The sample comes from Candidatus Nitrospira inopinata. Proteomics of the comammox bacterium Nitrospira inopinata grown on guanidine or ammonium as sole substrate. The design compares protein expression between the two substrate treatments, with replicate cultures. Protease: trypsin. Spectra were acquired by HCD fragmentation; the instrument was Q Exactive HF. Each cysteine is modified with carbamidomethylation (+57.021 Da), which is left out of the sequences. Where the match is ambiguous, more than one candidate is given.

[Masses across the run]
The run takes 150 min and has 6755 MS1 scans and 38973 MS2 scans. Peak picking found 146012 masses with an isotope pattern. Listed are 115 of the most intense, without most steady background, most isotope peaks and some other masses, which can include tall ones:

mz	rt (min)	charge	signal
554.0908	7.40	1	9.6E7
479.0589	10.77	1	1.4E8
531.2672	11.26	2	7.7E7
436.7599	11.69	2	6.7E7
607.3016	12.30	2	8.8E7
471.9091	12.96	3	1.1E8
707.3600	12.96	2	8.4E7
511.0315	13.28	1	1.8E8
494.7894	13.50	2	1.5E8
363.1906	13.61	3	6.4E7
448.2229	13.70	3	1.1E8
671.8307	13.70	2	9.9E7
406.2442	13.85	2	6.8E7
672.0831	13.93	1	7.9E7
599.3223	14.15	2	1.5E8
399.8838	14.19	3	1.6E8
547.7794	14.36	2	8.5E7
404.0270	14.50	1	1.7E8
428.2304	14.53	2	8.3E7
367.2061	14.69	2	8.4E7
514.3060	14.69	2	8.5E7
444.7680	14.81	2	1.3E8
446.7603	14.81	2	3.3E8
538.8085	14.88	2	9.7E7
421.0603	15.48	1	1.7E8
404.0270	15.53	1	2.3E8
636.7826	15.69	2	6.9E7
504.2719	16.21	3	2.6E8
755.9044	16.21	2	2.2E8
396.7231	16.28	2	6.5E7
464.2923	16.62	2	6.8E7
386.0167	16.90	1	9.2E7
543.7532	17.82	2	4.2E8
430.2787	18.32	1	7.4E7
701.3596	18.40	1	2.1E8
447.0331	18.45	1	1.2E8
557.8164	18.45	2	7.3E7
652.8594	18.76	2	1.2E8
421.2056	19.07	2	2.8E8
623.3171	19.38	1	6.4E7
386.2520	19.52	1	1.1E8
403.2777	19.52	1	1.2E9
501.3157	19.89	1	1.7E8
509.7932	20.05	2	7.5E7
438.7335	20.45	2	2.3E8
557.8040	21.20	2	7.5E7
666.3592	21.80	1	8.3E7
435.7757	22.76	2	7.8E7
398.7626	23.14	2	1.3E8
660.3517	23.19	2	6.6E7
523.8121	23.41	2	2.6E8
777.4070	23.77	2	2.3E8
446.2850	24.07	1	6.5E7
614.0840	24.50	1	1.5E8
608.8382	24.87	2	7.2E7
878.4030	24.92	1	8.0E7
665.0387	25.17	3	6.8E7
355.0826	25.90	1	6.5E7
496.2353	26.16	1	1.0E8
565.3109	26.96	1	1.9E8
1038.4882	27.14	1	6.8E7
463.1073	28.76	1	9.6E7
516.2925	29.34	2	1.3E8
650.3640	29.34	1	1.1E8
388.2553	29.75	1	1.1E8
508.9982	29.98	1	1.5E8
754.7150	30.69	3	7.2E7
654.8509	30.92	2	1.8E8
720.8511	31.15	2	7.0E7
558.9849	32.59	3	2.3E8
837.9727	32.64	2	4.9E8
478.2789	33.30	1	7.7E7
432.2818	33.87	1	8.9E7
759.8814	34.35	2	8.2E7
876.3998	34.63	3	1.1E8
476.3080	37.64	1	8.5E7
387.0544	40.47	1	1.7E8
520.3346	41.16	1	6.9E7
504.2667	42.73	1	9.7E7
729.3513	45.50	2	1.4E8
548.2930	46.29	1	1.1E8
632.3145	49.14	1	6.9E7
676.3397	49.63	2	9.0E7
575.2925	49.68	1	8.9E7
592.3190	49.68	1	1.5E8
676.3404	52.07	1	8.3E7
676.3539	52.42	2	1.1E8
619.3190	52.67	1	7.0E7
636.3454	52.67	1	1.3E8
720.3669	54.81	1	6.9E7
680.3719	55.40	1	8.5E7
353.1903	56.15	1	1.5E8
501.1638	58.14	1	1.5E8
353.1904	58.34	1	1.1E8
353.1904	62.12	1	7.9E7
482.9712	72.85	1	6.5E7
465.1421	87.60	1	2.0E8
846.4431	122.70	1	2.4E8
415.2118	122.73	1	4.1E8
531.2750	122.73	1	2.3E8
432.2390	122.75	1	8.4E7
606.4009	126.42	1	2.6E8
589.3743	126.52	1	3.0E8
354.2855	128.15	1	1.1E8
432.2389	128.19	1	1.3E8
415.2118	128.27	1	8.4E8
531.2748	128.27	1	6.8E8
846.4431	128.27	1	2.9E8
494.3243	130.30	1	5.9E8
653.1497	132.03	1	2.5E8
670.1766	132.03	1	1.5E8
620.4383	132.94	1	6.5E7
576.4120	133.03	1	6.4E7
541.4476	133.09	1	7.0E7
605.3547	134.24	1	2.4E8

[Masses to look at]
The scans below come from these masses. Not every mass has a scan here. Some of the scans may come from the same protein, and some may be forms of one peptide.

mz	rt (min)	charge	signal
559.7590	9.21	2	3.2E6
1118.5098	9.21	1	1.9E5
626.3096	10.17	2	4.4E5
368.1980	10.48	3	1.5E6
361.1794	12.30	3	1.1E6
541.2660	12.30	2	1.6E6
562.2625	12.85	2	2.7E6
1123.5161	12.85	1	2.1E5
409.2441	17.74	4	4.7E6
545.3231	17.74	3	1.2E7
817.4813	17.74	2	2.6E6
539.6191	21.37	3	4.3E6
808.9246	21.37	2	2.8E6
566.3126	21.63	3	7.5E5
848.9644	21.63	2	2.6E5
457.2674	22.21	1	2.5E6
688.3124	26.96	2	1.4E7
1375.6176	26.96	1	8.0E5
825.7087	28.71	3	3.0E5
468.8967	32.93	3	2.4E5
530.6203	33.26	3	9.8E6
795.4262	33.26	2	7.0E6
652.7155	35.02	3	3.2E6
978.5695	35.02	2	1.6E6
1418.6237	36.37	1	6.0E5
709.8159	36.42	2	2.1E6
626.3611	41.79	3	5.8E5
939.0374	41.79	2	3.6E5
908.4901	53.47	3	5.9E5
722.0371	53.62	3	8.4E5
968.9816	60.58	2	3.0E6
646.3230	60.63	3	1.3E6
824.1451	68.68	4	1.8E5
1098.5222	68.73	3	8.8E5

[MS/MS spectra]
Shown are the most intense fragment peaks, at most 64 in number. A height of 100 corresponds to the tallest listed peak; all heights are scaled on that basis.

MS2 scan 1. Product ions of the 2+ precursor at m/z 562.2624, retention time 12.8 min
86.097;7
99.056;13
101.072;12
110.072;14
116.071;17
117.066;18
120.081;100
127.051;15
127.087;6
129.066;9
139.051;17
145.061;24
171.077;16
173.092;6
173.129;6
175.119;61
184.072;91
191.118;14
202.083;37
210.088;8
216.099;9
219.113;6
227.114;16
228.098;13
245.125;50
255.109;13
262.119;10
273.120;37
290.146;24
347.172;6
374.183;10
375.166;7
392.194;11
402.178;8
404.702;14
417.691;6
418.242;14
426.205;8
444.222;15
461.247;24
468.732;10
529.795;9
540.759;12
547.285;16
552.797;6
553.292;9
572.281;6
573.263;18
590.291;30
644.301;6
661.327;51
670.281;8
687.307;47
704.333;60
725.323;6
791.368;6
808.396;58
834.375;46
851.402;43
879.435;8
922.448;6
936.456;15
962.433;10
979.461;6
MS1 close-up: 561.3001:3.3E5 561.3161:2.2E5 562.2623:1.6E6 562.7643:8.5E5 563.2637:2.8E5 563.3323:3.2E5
Call: GSGAFNEK(carb)DR
Confidence in the match: probable, 90%
From: Lipoprotein (NITINOP_2189, A0A0S4KUY4, Candidatus Nitrospira)
Interpreted peaks:
mz,ion
175.119,y1
290.146,y2
461.247,y3
590.291,y4
704.333,y5
851.402,y6
426.205,y6^2
922.448,y7
979.461,y8
145.061,b2
202.083,b3
273.120,b4
834.375,b8
417.691,b8^2
444.222,y3-NH3
572.281,y4-H2O
573.263,y4-NH3
687.307,y5-NH3
962.433,y8-NH3
127.051,b2-H2O
184.072,b3-H2O
255.109,b4-H2O
402.178,b5-H2O
117.066,a2
245.125,a4
101.072,internal GA-CO
129.066,internal GA
191.118,internal AF-CO
216.099,internal SGA
219.113,internal AF
262.119,internal FN
120.081,immonium F

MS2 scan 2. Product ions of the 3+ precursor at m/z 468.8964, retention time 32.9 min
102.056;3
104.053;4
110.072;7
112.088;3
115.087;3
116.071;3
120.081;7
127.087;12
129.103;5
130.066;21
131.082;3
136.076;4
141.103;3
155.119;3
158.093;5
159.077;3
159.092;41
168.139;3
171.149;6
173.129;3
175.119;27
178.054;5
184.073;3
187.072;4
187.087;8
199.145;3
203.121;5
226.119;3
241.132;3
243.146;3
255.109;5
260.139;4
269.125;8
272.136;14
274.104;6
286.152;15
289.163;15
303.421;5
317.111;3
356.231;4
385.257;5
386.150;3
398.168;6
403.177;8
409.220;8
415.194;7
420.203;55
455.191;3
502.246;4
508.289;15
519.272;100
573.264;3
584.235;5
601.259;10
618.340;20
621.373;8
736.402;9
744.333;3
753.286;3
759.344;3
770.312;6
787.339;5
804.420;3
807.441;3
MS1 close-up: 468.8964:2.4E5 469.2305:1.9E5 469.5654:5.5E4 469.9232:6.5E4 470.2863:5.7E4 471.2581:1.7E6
Call: NK(carb)EGEWVVMNR
Confidence in the match: uncertain, 55%
Also possible: (carb)-NKEGEWVVMNR - outside chance, 35%
From: DNA-directed RNA polymerase subunit beta' (rpoC, A0A0S4KU45, Candidatus Nitrospira)
Interpreted peaks (top candidate):
mz,ion
175.119,y1
289.163,y2
420.203,y3
519.272,y4
260.139,y4^2
618.340,y5
804.420,y6
286.152,b2
415.194,b3
601.259,b5
787.339,b6
158.093,y1-NH3
272.136,y2-NH3
403.177,y3-NH3
502.246,y4-NH3
269.125,b2-NH3
398.168,b3-NH3
455.191,b4-NH3
584.235,b5-NH3
770.312,b6-NH3
573.264,a5
759.344,a6
159.077,internal EG-CO
171.149,internal VV-CO
187.072,internal EG
199.145,internal VV
102.056,immonium E
104.053,immonium M
112.088,immonium R-NH3
159.092,immonium W

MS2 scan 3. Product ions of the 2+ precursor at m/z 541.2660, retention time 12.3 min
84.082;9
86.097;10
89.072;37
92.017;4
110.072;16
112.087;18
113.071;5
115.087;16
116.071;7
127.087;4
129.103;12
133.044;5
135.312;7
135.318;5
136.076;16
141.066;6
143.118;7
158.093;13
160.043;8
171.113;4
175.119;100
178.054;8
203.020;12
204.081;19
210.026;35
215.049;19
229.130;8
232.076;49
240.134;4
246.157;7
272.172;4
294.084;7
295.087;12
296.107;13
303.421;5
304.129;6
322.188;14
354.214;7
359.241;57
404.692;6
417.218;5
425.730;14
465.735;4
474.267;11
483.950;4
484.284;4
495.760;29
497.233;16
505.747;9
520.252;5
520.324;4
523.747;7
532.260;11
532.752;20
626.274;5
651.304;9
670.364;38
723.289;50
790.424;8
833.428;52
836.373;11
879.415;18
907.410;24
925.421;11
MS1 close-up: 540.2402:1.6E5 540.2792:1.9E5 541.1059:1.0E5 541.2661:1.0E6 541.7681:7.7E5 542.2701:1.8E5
Call: ACYGRDLAR
Confidence in the match: secure, 98%
From: DNA-directed RNA polymerase subunit beta' (rpoC, A0A0S4KU45, Candidatus Nitrospira)
Interpreted peaks:
mz,ion
175.119,y1
246.157,y2
359.241,y3
474.267,y4
425.730,y7^2
505.747,y8^2
232.076,b2
723.289,b6
836.373,b7
907.410,b8
158.093,y1-NH3
229.130,y2-NH3
670.364,y6-NH3
833.428,y7-NH3
417.218,y7-NH3^2
497.233,y8-NH3^2
204.081,a2
879.415,a8
532.260,precursor-H2O^2
532.752,precursor-NH3^2
86.097,immonium L/I
112.087,immonium R-NH3
133.044,immonium C(cam)
136.076,immonium Y

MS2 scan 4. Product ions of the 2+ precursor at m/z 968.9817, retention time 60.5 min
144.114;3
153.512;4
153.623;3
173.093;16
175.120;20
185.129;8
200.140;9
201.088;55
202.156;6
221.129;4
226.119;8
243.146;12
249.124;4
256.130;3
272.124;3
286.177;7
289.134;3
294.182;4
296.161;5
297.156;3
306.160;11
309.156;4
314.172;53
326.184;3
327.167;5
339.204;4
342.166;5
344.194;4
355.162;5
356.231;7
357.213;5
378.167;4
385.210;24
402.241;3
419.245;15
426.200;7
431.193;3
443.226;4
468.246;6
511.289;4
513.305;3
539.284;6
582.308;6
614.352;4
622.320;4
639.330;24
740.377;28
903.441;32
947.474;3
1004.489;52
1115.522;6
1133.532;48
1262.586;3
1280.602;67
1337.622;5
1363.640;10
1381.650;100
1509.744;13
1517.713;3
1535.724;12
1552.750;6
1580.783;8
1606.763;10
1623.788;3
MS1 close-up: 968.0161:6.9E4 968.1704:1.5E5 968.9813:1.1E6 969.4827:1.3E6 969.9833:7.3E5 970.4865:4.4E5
Call: AEIAK(carb)TFETYTGYLMR
Confidence in the match: probable, 90%
From: Lipoprotein (NITINOP_2189, A0A0S4KUY4, Candidatus Nitrospira)
Interpreted peaks:
mz,ion
175.120,y1
306.160,y2
419.245,y3
582.308,y4
639.330,y5
740.377,y6
903.441,y7
1004.489,y8
1133.532,y9
1280.602,y10
1381.650,y11
1552.750,y12
1623.788,y13
201.088,b2
314.172,b3
385.210,b4
289.134,y2-NH3
1115.522,y9-H2O
1262.586,y10-H2O
1363.640,y11-H2O
1535.724,y12-NH3
1606.763,y13-NH3
296.161,b3-H2O
539.284,b5-NH3
173.093,a2
286.177,a3
357.213,a4
185.129,internal IA
221.129,internal TF-CO
243.146,internal AK(carb)
249.124,internal TF
326.184,internal AK(carb)T-H2O
344.194,internal AK(carb)T
356.231,internal IAK(carb)
378.167,internal TFE

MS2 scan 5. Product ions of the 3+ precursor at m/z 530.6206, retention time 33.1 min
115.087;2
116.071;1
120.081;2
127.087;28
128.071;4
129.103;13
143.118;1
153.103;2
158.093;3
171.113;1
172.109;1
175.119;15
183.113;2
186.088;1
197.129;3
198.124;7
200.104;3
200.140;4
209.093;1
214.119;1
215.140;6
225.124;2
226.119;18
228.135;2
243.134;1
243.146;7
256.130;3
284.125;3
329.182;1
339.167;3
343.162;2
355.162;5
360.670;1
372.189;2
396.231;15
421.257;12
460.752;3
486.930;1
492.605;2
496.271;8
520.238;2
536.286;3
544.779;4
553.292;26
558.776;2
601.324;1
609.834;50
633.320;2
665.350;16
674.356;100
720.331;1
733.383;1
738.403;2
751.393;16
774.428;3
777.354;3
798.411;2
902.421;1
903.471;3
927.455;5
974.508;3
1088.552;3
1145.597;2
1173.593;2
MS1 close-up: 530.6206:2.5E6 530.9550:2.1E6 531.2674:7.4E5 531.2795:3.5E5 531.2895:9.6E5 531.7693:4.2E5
Call: AK(carb)ELNAEVRDFVR
Confidence in the match: uncertain, 50%
Also possible: (carb)-AKELNAEVRDFVR - outside chance, 35%
From: Lipoprotein (NITINOP_2189, A0A0S4KUY4, Candidatus Nitrospira)
Interpreted peaks (top candidate):
mz,ion
175.119,y1
421.257,y3
536.286,y4
396.231,y6^2
460.752,y7^2
496.271,y8^2
553.292,y9^2
609.834,y10^2
674.356,y11^2
243.146,b2
372.189,b3
158.093,y1-NH3
774.428,y6-NH3
903.471,y7-NH3
974.508,y8-NH3
1088.552,y9-NH3
544.779,y9-NH3^2
601.324,y10-NH3^2
665.350,y11-H2O^2
751.393,y12-NH3^2
226.119,b2-NH3
355.162,b3-NH3
186.088,internal NA
200.140,internal LN-CO
215.140,internal EL-CO
225.124,internal EL-H2O
228.135,internal LN
243.134,internal EL
120.081,immonium F

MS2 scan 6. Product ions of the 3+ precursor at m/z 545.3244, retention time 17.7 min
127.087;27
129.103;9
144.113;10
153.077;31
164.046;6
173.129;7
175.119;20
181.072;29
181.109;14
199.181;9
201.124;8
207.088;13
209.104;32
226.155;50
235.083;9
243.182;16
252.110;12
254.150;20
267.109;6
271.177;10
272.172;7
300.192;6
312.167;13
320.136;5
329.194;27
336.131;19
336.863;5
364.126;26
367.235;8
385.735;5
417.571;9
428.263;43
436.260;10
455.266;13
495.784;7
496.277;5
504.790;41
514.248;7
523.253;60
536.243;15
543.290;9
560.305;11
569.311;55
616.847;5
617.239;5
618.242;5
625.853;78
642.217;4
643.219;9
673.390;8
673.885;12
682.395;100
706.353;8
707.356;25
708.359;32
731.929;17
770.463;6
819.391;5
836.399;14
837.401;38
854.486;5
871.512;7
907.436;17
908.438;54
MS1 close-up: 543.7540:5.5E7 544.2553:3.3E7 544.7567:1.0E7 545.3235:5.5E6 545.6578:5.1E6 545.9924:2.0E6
Call: K(carb)VIIEHTGATLRPR
Confidence in the match: probable, 85%
From: DNA-directed RNA polymerase subunit beta' (rpoC, A0A0S4KU45, Candidatus Nitrospira)
Interpreted peaks:
mz,ion
175.119,y1
272.172,y2
770.463,y7
385.735,y7^2
871.512,y8
436.260,y8^2
504.790,y9^2
569.311,y10^2
625.853,y11^2
417.571,y11^3
682.395,y12^2
455.266,y12^3
731.929,y13^2
271.177,b2
854.486,y8-NH3
495.784,y9-H2O^2
496.277,y9-NH3^2
560.305,y10-H2O^2
616.847,y11-H2O^2
673.885,y12-NH3^2
254.150,b2-NH3
127.087,b2-H2O^2
367.235,b3-NH3
673.390,b12-NH3^2
144.113,a1
243.182,a2
267.109,internal EH

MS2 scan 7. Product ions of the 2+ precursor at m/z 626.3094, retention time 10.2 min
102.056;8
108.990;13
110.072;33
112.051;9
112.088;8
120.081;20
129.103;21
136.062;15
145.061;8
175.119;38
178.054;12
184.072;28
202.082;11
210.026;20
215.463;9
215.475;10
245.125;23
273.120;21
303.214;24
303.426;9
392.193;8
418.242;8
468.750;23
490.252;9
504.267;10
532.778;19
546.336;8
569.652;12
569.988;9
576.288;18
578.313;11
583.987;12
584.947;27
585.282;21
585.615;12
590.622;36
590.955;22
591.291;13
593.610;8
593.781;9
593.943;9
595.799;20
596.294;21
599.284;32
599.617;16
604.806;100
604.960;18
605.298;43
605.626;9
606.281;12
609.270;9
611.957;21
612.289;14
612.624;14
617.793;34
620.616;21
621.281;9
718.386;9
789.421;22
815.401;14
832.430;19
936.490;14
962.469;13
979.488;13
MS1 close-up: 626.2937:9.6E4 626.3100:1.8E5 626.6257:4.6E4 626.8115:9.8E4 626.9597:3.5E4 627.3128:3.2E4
Compared with scan 1, the neutral mass is about 128.09 Da heavier. Shared peaks include scan 1's b2, b3 and b4. Moved by the same mass, divided by the ion's charge: that scan's y1 to 303.214 (y2 here), y2 to 418.242 (y3 here), y4 to 718.386 (y5 here), y5 to 832.430 (y6 here), y6^2 to 490.252 (y7^2 here).
Call: GSGAFNEK(carb)DRK
Confidence in the match: favoured, 65%
From: Lipoprotein (NITINOP_2189, A0A0S4KUY4, Candidatus Nitrospira), if the peptide is right
Interpreted peaks:
mz,ion
303.214,y2
418.242,y3
718.386,y5
832.430,y6
490.252,y7^2
145.061,b2
202.082,b3
273.120,b4
129.103,y1-H2O
815.401,y6-NH3
962.469,y7-NH3
184.072,b3-H2O
245.125,a4
617.793,precursor-NH3^2
102.056,immonium E
112.088,immonium R-NH3
120.081,immonium F

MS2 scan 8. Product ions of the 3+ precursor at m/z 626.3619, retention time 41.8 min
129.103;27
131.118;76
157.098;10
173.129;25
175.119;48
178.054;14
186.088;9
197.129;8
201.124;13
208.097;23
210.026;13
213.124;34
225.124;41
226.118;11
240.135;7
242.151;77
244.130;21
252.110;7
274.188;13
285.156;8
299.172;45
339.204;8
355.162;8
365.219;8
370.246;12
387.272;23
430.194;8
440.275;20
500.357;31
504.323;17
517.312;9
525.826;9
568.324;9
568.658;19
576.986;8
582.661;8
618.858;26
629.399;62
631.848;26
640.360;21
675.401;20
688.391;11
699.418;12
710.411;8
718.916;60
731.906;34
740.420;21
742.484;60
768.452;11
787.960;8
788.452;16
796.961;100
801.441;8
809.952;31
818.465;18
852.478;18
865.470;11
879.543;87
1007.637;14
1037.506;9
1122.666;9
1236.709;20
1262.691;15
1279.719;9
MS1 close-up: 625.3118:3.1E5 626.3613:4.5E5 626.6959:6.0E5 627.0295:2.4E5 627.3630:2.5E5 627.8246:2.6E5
Call: (carb)-LQGVSINDKHIEIIVR
Confidence in the match: uncertain, 55%
From: DNA-directed RNA polymerase subunit beta' (rpoC, A0A0S4KU45, Candidatus Nitrospira), if the peptide is right
Interpreted peaks:
mz,ion
175.119,y1
274.188,y2
387.272,y3
500.357,y4
629.399,y5
742.484,y6
879.543,y7
440.275,y7^2
1007.637,y8
504.323,y8^2
1122.666,y9
1236.709,y10
618.858,y10^2
675.401,y11^2
718.916,y12^2
768.452,y13^2
796.961,y14^2
157.098,b1
285.156,b2
370.246,y3-NH3
787.960,y14-H2O^2
788.452,y14-NH3^2
852.478,y15-NH3^2
129.103,a1
173.129,internal SI-CO
186.088,internal QG
201.124,internal SI
244.130,internal DK
430.194,internal SIND

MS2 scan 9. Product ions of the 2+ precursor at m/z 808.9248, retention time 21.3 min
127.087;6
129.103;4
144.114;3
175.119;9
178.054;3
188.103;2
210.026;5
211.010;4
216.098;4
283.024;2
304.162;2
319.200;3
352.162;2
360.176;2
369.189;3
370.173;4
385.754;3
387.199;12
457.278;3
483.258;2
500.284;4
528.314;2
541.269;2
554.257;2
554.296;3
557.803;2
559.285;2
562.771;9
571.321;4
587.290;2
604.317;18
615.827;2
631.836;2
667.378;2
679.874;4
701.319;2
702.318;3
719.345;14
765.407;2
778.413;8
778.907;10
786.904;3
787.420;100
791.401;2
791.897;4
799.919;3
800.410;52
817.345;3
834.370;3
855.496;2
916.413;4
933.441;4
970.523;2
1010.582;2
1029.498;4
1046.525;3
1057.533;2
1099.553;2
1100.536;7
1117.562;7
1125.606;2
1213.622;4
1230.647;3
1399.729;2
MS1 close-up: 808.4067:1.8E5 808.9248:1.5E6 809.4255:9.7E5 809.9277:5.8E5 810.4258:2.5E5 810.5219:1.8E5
Call: NTK(carb)IAIVDDSGRER
Confidence in the match: probable, 85%
Also possible: (carb)-NTKIAIVDDSGRER - outside chance, 5%
From: DNA-directed RNA polymerase subunit beta' (rpoC, A0A0S4KU45, Candidatus Nitrospira)
Interpreted peaks (top candidate):
mz,ion
175.119,y1
304.162,y2
604.317,y5
719.345,y6
834.370,y7
933.441,y8
1046.525,y9
1117.562,y10
559.285,y10^2
1230.647,y11
615.827,y11^2
216.098,b2
387.199,b3
500.284,b4
571.321,b5
587.290,y5-NH3
702.318,y6-NH3
817.345,y7-NH3
916.413,y8-NH3
1029.498,y9-NH3
1099.553,y10-H2O
1213.622,y11-NH3
369.189,b3-H2O
370.173,b3-NH3
483.258,b4-NH3
554.296,b5-NH3
667.378,b6-NH3
188.103,a2
799.919,precursor-H2O^2
800.410,precursor-NH3^2
457.278,internal TK(carb)IA

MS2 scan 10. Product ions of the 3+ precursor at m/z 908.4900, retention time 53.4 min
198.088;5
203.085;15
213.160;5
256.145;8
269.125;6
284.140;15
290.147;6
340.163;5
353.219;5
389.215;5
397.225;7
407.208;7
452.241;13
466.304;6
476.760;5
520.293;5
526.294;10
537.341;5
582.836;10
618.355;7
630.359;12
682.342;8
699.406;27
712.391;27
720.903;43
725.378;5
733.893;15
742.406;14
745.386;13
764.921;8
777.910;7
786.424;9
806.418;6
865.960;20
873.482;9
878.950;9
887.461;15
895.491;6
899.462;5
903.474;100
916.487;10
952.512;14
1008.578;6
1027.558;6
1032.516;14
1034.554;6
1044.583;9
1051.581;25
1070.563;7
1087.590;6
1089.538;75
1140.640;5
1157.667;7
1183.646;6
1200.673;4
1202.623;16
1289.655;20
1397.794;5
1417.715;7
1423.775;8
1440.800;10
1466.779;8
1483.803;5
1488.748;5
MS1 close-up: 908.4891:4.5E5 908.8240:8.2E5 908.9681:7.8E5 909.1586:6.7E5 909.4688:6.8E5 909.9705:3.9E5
Call: LVEK(carb)GEPVGVIAAQSIGEPGTQLTMR
Confidence in the match: uncertain, 50%
Also possible: (carb)-LVEKGEPVGVIAAQSIGEPGTQLTMR - outside chance, 35%
From: DNA-directed RNA polymerase subunit beta' (rpoC, A0A0S4KU45, Candidatus Nitrospira), if the peptide is right
Interpreted peaks (top candidate):
mz,ion
407.208,y3
520.293,y4
806.418,y7
903.474,y8
452.241,y8^2
1032.516,y9
1089.538,y10
1202.623,y11
1289.655,y12
1417.715,y13
1488.748,y14
213.160,b2
895.491,b8
952.512,b9
476.760,b9^2
1051.581,b10
526.294,b10^2
582.836,b11^2
618.355,b12^2
682.342,b6-NH3
1034.554,b10-NH3
353.219,internal PVGV
466.304,internal PVGVI
537.341,internal PVGVIA

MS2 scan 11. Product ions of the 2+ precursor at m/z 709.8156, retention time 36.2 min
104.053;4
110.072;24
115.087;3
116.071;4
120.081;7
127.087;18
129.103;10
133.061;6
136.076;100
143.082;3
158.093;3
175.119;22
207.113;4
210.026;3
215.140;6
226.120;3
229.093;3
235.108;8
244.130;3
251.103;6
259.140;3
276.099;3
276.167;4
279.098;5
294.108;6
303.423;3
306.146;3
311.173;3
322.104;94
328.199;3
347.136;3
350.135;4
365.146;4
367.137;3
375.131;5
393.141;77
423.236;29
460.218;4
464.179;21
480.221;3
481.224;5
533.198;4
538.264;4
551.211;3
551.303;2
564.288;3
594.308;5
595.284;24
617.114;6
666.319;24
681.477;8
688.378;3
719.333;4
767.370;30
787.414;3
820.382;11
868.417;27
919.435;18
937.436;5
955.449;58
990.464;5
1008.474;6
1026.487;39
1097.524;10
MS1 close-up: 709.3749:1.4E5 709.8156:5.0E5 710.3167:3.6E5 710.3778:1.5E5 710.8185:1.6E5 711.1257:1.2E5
Call: (carb)-DYAASTTAGDFTR
Confidence in the match: probable, 85%
From: Lipoprotein (NITINOP_2189, A0A0S4KUY4, Candidatus Nitrospira)
Interpreted peaks:
mz,ion
175.119,y1
276.167,y2
423.236,y3
538.264,y4
595.284,y5
666.319,y6
767.370,y7
868.417,y8
955.449,y9
1026.487,y10
1097.524,y11
322.104,b2
393.141,b3
464.179,b4
551.211,b5
158.093,y1-NH3
259.140,y2-NH3
937.436,y9-H2O
1008.474,y10-H2O
375.131,b3-H2O
533.198,b5-H2O
294.108,a2
365.146,a3
115.087,internal AA-CO
143.082,internal AA
207.113,internal YA-CO
235.108,internal YA
306.146,internal YAA
120.081,immonium F
136.076,immonium Y

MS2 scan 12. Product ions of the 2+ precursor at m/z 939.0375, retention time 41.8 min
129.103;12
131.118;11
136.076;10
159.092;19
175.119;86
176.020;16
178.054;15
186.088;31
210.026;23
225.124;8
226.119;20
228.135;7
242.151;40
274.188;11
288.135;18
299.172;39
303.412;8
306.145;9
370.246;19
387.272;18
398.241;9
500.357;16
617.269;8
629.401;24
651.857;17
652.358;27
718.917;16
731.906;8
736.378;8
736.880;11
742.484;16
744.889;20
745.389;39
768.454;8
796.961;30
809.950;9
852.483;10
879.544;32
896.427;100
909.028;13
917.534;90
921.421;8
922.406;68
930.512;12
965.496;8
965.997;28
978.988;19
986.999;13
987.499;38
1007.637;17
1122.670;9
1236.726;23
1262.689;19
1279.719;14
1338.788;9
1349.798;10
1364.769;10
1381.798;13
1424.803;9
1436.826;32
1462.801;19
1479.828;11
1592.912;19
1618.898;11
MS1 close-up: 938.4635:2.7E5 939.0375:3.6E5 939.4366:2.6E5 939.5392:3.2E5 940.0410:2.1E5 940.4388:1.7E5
Call: unknown

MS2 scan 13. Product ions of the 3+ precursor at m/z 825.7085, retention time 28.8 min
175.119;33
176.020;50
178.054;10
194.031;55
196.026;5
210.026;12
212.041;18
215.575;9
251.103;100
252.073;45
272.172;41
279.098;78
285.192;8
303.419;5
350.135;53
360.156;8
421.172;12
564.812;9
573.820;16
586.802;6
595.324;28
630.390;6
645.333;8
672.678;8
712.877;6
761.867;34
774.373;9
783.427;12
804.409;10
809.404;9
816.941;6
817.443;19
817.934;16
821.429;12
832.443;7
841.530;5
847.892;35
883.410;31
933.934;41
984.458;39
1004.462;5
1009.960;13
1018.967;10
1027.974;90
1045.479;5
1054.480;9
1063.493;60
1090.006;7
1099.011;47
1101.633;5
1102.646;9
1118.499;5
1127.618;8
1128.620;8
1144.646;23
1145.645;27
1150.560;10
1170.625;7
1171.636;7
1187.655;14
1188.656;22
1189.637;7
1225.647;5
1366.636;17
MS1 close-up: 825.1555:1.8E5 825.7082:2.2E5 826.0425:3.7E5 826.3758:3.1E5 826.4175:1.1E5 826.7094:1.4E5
Call: DYAASTTAGDFTRNTEEQNVER
Confidence in the match: secure, 99%
From: Lipoprotein (NITINOP_2189, A0A0S4KUY4, Candidatus Nitrospira)
Interpreted peaks:
mz,ion
175.119,y1
645.333,y5
774.373,y6
1004.462,y8
1118.499,y9
761.867,y12^2
847.892,y14^2
883.410,y15^2
933.934,y16^2
984.458,y17^2
1027.974,y18^2
1063.493,y19^2
1099.011,y20^2
279.098,b2
350.135,b3
421.172,b4
1018.967,y18-H2O^2
1054.480,y19-H2O^2
1090.006,y20-H2O^2
251.103,a2

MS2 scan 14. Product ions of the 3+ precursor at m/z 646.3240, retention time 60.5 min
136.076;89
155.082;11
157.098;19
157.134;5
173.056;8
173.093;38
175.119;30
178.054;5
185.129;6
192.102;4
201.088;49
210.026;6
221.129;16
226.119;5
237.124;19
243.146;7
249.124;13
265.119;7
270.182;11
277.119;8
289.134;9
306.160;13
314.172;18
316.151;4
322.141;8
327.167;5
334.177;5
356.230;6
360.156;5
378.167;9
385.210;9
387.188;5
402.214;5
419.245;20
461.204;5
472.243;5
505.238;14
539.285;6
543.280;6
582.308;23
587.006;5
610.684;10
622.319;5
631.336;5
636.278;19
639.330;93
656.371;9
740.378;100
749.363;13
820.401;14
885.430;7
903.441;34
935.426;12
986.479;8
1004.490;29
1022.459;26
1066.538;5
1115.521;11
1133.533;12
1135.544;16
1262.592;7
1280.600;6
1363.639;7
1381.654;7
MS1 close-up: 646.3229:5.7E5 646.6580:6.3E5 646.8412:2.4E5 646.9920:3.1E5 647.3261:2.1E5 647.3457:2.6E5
The same neutral mass as scan 4, in a different charge state and at about the same time. Recurring here: scan 4's y4, y5, y6, y7, y8, y9, y10 and y11.
Call: AEIAK(carb)TFETYTGYLMR
Confidence in the match: probable, 90%
From: Lipoprotein (NITINOP_2189, A0A0S4KUY4, Candidatus Nitrospira)
Interpreted peaks:
mz,ion
175.119,y1
306.160,y2
419.245,y3
582.308,y4
639.330,y5
740.378,y6
903.441,y7
1004.490,y8
1133.533,y9
1280.600,y10
1381.654,y11
201.088,b2
314.172,b3
385.210,b4
289.134,y2-NH3
402.214,y3-NH3
885.430,y7-H2O
986.479,y8-H2O
1115.521,y9-H2O
1262.592,y10-H2O
1363.639,y11-H2O
539.285,b5-NH3
173.093,a2
157.134,internal IA-CO
185.129,internal IA
221.129,internal TF-CO
237.124,internal TY-CO
243.146,internal AK(carb)
249.124,internal TF
265.119,internal TY
277.119,internal FE
322.141,internal YTG
334.177,internal GYL
356.230,internal IAK(carb)
360.156,internal TFE-H2O
378.167,internal TFE
136.076,immonium Y

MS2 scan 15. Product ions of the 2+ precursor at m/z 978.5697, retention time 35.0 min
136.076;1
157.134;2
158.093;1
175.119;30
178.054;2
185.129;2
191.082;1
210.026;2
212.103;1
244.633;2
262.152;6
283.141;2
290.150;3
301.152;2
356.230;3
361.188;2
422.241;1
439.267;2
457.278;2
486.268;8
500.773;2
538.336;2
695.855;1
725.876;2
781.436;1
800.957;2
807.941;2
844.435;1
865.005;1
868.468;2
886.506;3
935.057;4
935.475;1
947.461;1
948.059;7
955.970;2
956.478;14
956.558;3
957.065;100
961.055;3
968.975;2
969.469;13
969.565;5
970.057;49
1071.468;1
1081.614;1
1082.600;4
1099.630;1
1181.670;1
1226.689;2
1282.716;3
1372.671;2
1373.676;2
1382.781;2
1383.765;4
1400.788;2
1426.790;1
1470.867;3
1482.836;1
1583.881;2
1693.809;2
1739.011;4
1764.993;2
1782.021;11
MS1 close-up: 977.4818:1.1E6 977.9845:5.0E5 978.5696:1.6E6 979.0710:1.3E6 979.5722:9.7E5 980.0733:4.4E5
Call: AIK(carb)TVTTVTLSGVRPVDR
Confidence in the match: outside chance, 35%
From: Lipoprotein (NITINOP_2189, A0A0S4KUY4, Candidatus Nitrospira), if the peptide is right
Interpreted peaks:
mz,ion
175.119,y1
290.150,y2
486.268,y4
1099.630,y10
1400.788,y13
800.957,y15^2
886.506,y16^2
185.129,b2
356.230,b3
457.278,b4
1470.867,b14
1782.021,b17
158.093,y1-NH3
781.436,y7-NH3
868.468,y8-NH3
1081.614,y10-H2O
1082.600,y10-NH3
1181.670,y11-NH3
1282.716,y12-NH3
1382.781,y13-H2O
1383.765,y13-NH3
1482.836,y14-NH3
1583.881,y15-NH3
439.267,b4-H2O
538.336,b5-H2O
1764.993,b17-NH3
157.134,a2
969.565,precursor-H2O^2
970.057,precursor-NH3^2

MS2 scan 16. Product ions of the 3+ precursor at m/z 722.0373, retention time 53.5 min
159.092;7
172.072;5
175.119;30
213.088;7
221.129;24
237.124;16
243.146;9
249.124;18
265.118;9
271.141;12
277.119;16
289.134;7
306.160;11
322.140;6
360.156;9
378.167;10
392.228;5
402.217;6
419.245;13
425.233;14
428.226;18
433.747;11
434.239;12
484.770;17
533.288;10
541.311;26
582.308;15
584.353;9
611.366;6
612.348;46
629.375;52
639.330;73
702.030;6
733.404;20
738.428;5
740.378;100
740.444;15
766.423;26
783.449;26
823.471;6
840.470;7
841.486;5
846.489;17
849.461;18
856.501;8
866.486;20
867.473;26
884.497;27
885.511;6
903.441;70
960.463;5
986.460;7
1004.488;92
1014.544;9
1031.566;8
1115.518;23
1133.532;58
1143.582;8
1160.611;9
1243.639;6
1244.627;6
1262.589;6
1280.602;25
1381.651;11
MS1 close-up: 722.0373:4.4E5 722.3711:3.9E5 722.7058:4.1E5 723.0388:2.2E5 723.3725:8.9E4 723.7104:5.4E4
Relative to scan 14, this peptide measures about 227.14 Da heavier. The peaks in common include scan 14's y4, y5, y6, y7, y8, y9, y10 and y11. Moved by the same mass: scan 14's b2 to 428.226 (b4 here), b3 to 541.311 (b5 here), b4 to 612.348 (b6 here).
Call: ARAEIAK(carb)TFETYTGYLMR
Confidence in the match: probable, 90%
From: Lipoprotein (NITINOP_2189, A0A0S4KUY4, Candidatus Nitrospira)
Interpreted peaks:
mz,ion
175.119,y1
306.160,y2
419.245,y3
582.308,y4
639.330,y5
740.378,y6
903.441,y7
1004.488,y8
1133.532,y9
1280.602,y10
1381.651,y11
428.226,b4
541.311,b5
612.348,b6
783.449,b7
392.228,b7^2
884.497,b8
1031.566,b9
1160.611,b10
289.134,y2-NH3
402.217,y3-NH3
1115.518,y9-H2O
1262.589,y10-H2O
960.463,y16-NH3^2
766.423,b7-NH3
866.486,b8-H2O
867.473,b8-NH3
433.747,b8-H2O^2
434.239,b8-NH3^2
1014.544,b9-NH3
1143.582,b10-NH3
1243.639,b11-H2O
1244.627,b11-NH3
584.353,a6
856.501,a8
221.129,internal TF-CO
237.124,internal TY-CO
243.146,internal AK(carb)
249.124,internal TF
265.118,internal TY
277.119,internal FE
322.140,internal YTG
360.156,internal TFE-H2O
378.167,internal TFE

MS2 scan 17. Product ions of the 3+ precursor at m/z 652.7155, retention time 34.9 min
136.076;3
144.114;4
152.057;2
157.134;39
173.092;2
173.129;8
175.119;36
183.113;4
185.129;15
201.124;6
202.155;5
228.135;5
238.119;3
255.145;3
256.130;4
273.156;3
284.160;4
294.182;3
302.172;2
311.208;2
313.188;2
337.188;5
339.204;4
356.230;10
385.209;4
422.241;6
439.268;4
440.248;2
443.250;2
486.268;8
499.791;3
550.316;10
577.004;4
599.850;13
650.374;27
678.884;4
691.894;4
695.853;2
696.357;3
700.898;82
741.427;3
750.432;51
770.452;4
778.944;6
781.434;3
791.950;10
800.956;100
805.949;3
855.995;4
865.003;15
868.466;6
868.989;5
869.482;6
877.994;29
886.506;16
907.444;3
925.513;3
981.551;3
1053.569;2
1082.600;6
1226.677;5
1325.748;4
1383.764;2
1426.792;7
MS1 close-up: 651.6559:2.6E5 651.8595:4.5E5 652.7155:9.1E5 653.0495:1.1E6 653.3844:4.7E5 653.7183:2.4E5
Call: AIK(carb)TVTTVTLSGVRPVDR
Confidence in the match: probable, 85%
From: Lipoprotein (NITINOP_2189, A0A0S4KUY4, Candidatus Nitrospira)
Interpreted peaks:
mz,ion
175.119,y1
486.268,y4
443.250,y8^2
499.791,y9^2
550.316,y10^2
599.850,y11^2
650.374,y12^2
700.898,y13^2
750.432,y14^2
800.956,y15^2
886.506,y16^2
185.129,b2
356.230,b3
781.434,y7-NH3
868.466,y8-NH3
981.551,y9-NH3
1082.600,y10-NH3
1383.764,y13-NH3
691.894,y13-H2O^2
791.950,y15-H2O^2
877.994,y16-NH3^2
339.204,b3-NH3
439.268,b4-H2O
440.248,b4-NH3
157.134,a2
173.129,internal TV-CO
183.113,internal TV-H2O
201.124,internal TV
255.145,internal K(carb)T-H2O
273.156,internal K(carb)T
284.160,internal TVT-H2O
302.172,internal TVT

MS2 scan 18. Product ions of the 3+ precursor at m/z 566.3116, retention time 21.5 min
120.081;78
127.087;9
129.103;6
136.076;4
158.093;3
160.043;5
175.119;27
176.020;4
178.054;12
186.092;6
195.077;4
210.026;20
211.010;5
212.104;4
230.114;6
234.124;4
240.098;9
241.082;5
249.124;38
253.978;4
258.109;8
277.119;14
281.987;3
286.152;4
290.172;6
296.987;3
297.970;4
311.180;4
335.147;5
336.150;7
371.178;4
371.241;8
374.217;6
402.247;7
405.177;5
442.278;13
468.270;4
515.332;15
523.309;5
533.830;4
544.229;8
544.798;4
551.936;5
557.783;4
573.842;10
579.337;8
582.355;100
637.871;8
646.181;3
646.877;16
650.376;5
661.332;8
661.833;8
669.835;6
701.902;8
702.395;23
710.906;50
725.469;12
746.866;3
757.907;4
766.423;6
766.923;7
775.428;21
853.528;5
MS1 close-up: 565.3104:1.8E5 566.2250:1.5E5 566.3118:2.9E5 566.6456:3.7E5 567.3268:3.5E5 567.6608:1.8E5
Call: FEQEPGRQPIIVQR
Confidence in the match: secure, 99%
From: Uncharacterized ATPase, AAA family (NITINOP_1616, A0A0S4KS65, Candidatus Nitrospira)
Interpreted peaks:
mz,ion
175.119,y1
402.247,y3
515.332,y4
725.469,y6
853.528,y7
533.830,y9^2
582.355,y10^2
646.877,y11^2
710.906,y12^2
775.428,y13^2
277.119,b2
405.177,b3
158.093,y1-NH3
286.152,y2-NH3
573.842,y10-NH3^2
637.871,y11-H2O^2
701.902,y12-H2O^2
702.395,y12-NH3^2
766.423,y13-H2O^2
249.124,a2
230.114,internal EQ-CO
240.098,internal EQ-H2O
258.109,internal EQ
120.081,immonium F
766.923,y13-H2O^2 M+1

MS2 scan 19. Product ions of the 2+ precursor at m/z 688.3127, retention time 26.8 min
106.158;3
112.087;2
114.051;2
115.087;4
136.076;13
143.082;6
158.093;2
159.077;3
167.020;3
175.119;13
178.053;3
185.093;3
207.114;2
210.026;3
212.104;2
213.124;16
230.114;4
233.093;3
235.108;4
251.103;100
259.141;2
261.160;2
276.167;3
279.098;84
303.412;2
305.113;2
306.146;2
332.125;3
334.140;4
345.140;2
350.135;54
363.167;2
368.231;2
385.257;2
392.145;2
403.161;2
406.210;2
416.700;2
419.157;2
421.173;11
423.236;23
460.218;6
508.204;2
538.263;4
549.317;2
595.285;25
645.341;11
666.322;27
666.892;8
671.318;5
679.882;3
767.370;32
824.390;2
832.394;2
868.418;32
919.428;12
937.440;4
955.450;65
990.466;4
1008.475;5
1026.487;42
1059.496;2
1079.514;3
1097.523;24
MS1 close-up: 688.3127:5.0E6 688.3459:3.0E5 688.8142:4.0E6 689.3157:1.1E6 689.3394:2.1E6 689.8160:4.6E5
Against scan 11, this peptide measures about 43.01 Da lighter. Recurring here: that scan's y4, y5, y6, y7, y8, y9, y10 and y11. Moved by the same mass: scan 11's b2 to 279.098, b3 to 350.135, b4 to 421.173, b5 to 508.204.
Call: DYAASTTAGDFTR
Confidence in the match: secure, 99%
From: Lipoprotein (NITINOP_2189, A0A0S4KUY4, Candidatus Nitrospira)
Interpreted peaks:
mz,ion
175.119,y1
276.167,y2
423.236,y3
538.263,y4
595.285,y5
666.322,y6
767.370,y7
868.418,y8
955.450,y9
1026.487,y10
1097.523,y11
279.098,b2
350.135,b3
421.173,b4
508.204,b5
158.093,y1-NH3
259.141,y2-NH3
406.210,y3-NH3
937.440,y9-H2O
1008.475,y10-H2O
1079.514,y11-H2O
332.125,b3-H2O
403.161,b4-H2O
251.103,a2
115.087,internal AA-CO
143.082,internal AA
159.077,internal AS
207.114,internal YA-CO
212.104,internal AAS-H2O
230.114,internal AAS
235.108,internal YA
306.146,internal YAA
345.140,internal TAGD
112.087,immonium R-NH3
136.076,immonium Y

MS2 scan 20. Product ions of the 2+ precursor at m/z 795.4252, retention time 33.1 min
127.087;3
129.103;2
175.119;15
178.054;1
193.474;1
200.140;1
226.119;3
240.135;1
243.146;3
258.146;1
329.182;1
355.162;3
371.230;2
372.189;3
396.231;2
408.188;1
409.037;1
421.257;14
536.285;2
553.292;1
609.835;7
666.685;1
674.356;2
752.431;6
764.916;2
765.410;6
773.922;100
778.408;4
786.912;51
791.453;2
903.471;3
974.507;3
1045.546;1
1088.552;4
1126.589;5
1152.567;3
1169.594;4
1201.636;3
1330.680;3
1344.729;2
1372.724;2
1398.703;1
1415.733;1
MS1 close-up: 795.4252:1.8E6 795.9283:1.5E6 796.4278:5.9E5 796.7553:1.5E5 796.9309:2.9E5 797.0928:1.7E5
Call: (carb)-AKELNAEVRDFVR
Confidence in the match: uncertain, 45%
Also possible: AK(carb)ELNAEVRDFVR - uncertain, 40%
From: Lipoprotein (NITINOP_2189, A0A0S4KUY4, Candidatus Nitrospira)
Interpreted peaks (top candidate):
mz,ion
175.119,y1
421.257,y3
536.285,y4
791.453,y6
396.231,y6^2
553.292,y9^2
609.835,y10^2
674.356,y11^2
243.146,b2
372.189,b3
1169.594,b10
1415.733,b12
903.471,y7-NH3
974.507,y8-NH3
1088.552,y9-NH3
1201.636,y10-NH3
1330.680,y11-NH3
226.119,b2-NH3
355.162,b3-NH3
1152.567,b10-NH3
1398.703,b12-NH3
786.912,precursor-NH3^2
240.135,internal KE-H2O
258.146,internal KE
371.230,internal KEL

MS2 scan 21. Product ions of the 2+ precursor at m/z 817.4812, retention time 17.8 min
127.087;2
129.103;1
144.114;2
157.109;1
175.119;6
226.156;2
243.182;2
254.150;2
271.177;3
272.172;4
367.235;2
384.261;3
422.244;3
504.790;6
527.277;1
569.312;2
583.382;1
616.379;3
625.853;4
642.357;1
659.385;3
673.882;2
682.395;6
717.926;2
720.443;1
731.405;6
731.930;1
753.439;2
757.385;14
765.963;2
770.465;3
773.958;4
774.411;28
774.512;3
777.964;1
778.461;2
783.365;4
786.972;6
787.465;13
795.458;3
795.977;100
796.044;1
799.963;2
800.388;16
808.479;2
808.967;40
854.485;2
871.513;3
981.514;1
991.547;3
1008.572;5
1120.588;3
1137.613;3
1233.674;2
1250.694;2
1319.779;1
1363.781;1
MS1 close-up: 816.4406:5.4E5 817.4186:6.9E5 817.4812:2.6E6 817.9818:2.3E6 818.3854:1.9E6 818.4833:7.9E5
Call: K(carb)VIIEHTGATLRPR
Confidence in the match: uncertain, 50%
Also possible: (carb)-KVIIEHTGATLRPR - uncertain, 40%
From: DNA-directed RNA polymerase subunit beta' (rpoC, A0A0S4KU45, Candidatus Nitrospira)
Interpreted peaks (top candidate):
mz,ion
175.119,y1
272.172,y2
770.465,y7
871.513,y8
1008.572,y9
504.790,y9^2
1137.613,y10
569.312,y10^2
1250.694,y11
625.853,y11^2
1363.781,y12
682.395,y12^2
731.930,y13^2
271.177,b2
384.261,b3
157.109,y1-H2O
753.439,y7-NH3
854.485,y8-NH3
991.547,y9-NH3
1120.588,y10-NH3
1233.674,y11-NH3
673.882,y12-NH3^2
254.150,b2-NH3
367.235,b3-NH3
144.114,a1
243.182,a2
808.479,precursor-H2O^2
808.967,precursor-NH3^2

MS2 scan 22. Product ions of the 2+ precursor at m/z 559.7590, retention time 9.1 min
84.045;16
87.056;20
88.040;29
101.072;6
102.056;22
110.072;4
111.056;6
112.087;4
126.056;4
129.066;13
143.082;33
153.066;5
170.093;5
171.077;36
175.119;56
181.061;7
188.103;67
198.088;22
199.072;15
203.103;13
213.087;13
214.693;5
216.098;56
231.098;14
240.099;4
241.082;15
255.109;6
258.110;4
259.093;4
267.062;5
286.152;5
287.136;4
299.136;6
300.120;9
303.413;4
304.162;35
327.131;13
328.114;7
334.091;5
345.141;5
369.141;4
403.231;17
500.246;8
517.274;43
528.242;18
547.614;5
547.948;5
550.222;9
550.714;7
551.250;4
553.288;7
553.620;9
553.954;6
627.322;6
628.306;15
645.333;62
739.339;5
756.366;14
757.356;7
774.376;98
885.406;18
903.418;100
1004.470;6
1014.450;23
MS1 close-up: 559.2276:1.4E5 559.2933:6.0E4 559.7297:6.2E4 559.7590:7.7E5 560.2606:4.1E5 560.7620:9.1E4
Relative to scan 13, this peptide measures about 1356.60 Da lighter. Recurring here: that scan's y1, y5, y6 and y8.
Call: NTEEQNVER
Confidence in the match: secure, 99%
From: Lipoprotein (NITINOP_2189, A0A0S4KUY4, Candidatus Nitrospira)
Interpreted peaks:
mz,ion
175.119,y1
304.162,y2
403.231,y3
517.274,y4
645.333,y5
774.376,y6
903.418,y7
1004.470,y8
216.098,b2
345.141,b3
286.152,y2-H2O
287.136,y2-NH3
500.246,y4-NH3
627.322,y5-H2O
628.306,y5-NH3
756.366,y6-H2O
757.356,y6-NH3
885.406,y7-H2O
198.088,b2-H2O
199.072,b2-NH3
327.131,b3-H2O
328.114,b3-NH3
87.056,a1
188.103,a2
551.250,precursor-NH3^2
203.103,internal TE-CO
213.087,internal TE-H2O
231.098,internal TE
240.099,internal EQ-H2O
241.082,internal EE-H2O
258.110,internal EQ
259.093,internal EE
84.045,immonium E-H2O
101.072,immonium Q
102.056,immonium E
112.087,immonium R-NH3

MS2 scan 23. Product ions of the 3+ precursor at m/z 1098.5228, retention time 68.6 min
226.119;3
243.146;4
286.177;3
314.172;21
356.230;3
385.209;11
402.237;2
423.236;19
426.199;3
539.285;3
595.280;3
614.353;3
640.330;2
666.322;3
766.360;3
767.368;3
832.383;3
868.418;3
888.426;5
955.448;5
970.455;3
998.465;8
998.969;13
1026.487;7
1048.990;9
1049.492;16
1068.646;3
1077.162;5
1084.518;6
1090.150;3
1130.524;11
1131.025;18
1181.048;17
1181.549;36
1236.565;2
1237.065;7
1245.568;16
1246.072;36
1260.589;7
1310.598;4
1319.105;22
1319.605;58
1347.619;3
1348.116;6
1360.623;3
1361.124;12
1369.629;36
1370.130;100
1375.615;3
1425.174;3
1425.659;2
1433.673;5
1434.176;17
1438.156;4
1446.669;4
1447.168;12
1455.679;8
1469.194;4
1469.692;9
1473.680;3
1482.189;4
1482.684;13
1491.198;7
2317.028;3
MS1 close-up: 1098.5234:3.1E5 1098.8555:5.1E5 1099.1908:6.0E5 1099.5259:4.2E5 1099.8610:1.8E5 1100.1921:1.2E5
Relative to scan 11, the neutral mass is about 1874.93 Da heavier. The peaks in common include scan 11's y3, y5, y6, y7, y8, y9 and y10.
Call: AEIAK(carb)TFETYTGYLMRDYAASTTAGDFTR
Confidence in the match: probable, 90%
From: Lipoprotein (NITINOP_2189, A0A0S4KUY4, Candidatus Nitrospira)
Interpreted peaks:
mz,ion
423.236,y3
595.280,y5
666.322,y6
767.368,y7
868.418,y8
955.448,y9
1026.487,y10
1260.589,y12
1375.615,y13
766.360,y14^2
888.426,y16^2
998.465,y18^2
1048.990,y19^2
1130.524,y20^2
1181.048,y21^2
1245.568,y22^2
1319.105,y23^2
1369.629,y24^2
314.172,b3
385.209,b4
426.199,y8-NH3^2
1236.565,y22-H2O^2
1237.065,y22-NH3^2
1310.598,y23-NH3^2
1360.623,y24-H2O^2
1361.124,y24-NH3^2
1446.669,y25-NH3^2
1482.189,y26-NH3^2
539.285,b5-NH3
640.330,b6-NH3
1370.130,b25-NH3^2
286.177,a3
243.146,internal AK(carb)
356.230,internal IAK(carb)
998.969,y18^2 M+1
1049.492,y19^2 M+1
1131.025,y20^2 M+1
1181.549,y21^2 M+1
1246.072,y22^2 M+1
1319.605,y23^2 M+1
1447.168,y25-NH3^2 M+1
1482.684,y26-NH3^2 M+1

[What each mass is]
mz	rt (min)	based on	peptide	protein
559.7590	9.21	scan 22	NTEEQNVER	Lipoprotein (A0A0S4KUY4)
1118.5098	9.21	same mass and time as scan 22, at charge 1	NTEEQNVER	Lipoprotein (A0A0S4KUY4)
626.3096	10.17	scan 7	GSGAFNEK(carb)DRK (uncertain)	Lipoprotein (A0A0S4KUY4), if the peptide is right
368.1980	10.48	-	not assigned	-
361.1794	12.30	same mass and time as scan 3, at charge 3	ACYGRDLAR	rpoC
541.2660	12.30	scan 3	ACYGRDLAR	rpoC
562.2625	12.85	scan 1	GSGAFNEK(carb)DR	Lipoprotein (A0A0S4KUY4)
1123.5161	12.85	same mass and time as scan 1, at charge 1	GSGAFNEK(carb)DR	Lipoprotein (A0A0S4KUY4)
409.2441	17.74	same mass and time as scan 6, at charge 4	K(carb)VIIEHTGATLRPR	rpoC
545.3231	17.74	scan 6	K(carb)VIIEHTGATLRPR	rpoC
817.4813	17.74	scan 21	K(carb)VIIEHTGATLRPR (site uncertain)	rpoC
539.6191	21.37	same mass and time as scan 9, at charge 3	NTK(carb)IAIVDDSGRER (site uncertain)	rpoC
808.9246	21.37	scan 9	NTK(carb)IAIVDDSGRER (site uncertain)	rpoC
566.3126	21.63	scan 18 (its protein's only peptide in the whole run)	FEQEPGRQPIIVQR	Uncharacterized ATPase, AAA family (A0A0S4KS65) (rests on one peptide)
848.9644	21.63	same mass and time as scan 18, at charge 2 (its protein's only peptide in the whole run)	FEQEPGRQPIIVQR	Uncharacterized ATPase, AAA family (A0A0S4KS65) (rests on one peptide)
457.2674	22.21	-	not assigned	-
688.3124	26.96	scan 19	DYAASTTAGDFTR	Lipoprotein (A0A0S4KUY4)
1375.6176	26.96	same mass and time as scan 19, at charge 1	DYAASTTAGDFTR	Lipoprotein (A0A0S4KUY4)
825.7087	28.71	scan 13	DYAASTTAGDFTRNTEEQNVER	Lipoprotein (A0A0S4KUY4)
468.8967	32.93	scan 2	NK(carb)EGEWVVMNR (site uncertain)	rpoC
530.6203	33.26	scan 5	AK(carb)ELNAEVRDFVR (site uncertain)	Lipoprotein (A0A0S4KUY4)
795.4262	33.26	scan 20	(carb)-AKELNAEVRDFVR (site uncertain)	Lipoprotein (A0A0S4KUY4)
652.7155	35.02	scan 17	AIK(carb)TVTTVTLSGVRPVDR	Lipoprotein (A0A0S4KUY4)
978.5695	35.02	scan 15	AIK(carb)TVTTVTLSGVRPVDR (only a guess)	Lipoprotein (A0A0S4KUY4), if the peptide is right
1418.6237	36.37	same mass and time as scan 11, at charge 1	(carb)-DYAASTTAGDFTR	Lipoprotein (A0A0S4KUY4)
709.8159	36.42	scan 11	(carb)-DYAASTTAGDFTR	Lipoprotein (A0A0S4KUY4)
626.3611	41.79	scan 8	(carb)-LQGVSINDKHIEIIVR (uncertain)	rpoC, if the peptide is right
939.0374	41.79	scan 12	not assigned	-
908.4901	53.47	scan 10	LVEK(carb)GEPVGVIAAQSIGEPGTQLTMR (only a guess)	rpoC, if the peptide is right
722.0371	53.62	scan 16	ARAEIAK(carb)TFETYTGYLMR	Lipoprotein (A0A0S4KUY4)
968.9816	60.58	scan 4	AEIAK(carb)TFETYTGYLMR	Lipoprotein (A0A0S4KUY4)
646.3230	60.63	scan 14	AEIAK(carb)TFETYTGYLMR	Lipoprotein (A0A0S4KUY4)
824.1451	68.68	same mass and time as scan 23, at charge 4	AEIAK(carb)TFETYTGYLMRDYAASTTAGDFTR	Lipoprotein (A0A0S4KUY4)
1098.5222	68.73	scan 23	AEIAK(carb)TFETYTGYLMRDYAASTTAGDFTR	Lipoprotein (A0A0S4KUY4)

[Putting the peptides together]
- Scans 1, 4, 5, 11, 13, 14, 16, 17, 19, 20, 22 and 23: 9 peptides of Lipoprotein (NITINOP_2189, A0A0S4KUY4, Candidatus Nitrospira). These scans cover residues 34-43, 69-126 and 153-165 of its 185 residues. Scans 7 and 15 may belong here too.
- Scans 2, 3, 6, 9 and 21: 4 peptides of DNA-directed RNA polymerase subunit beta' (rpoC, A0A0S4KU45, Candidatus Nitrospira). These scans cover residues 879-887, 962-986 and 1053-1066 of its 1395 residues. Scans 8 and 10 may belong here too.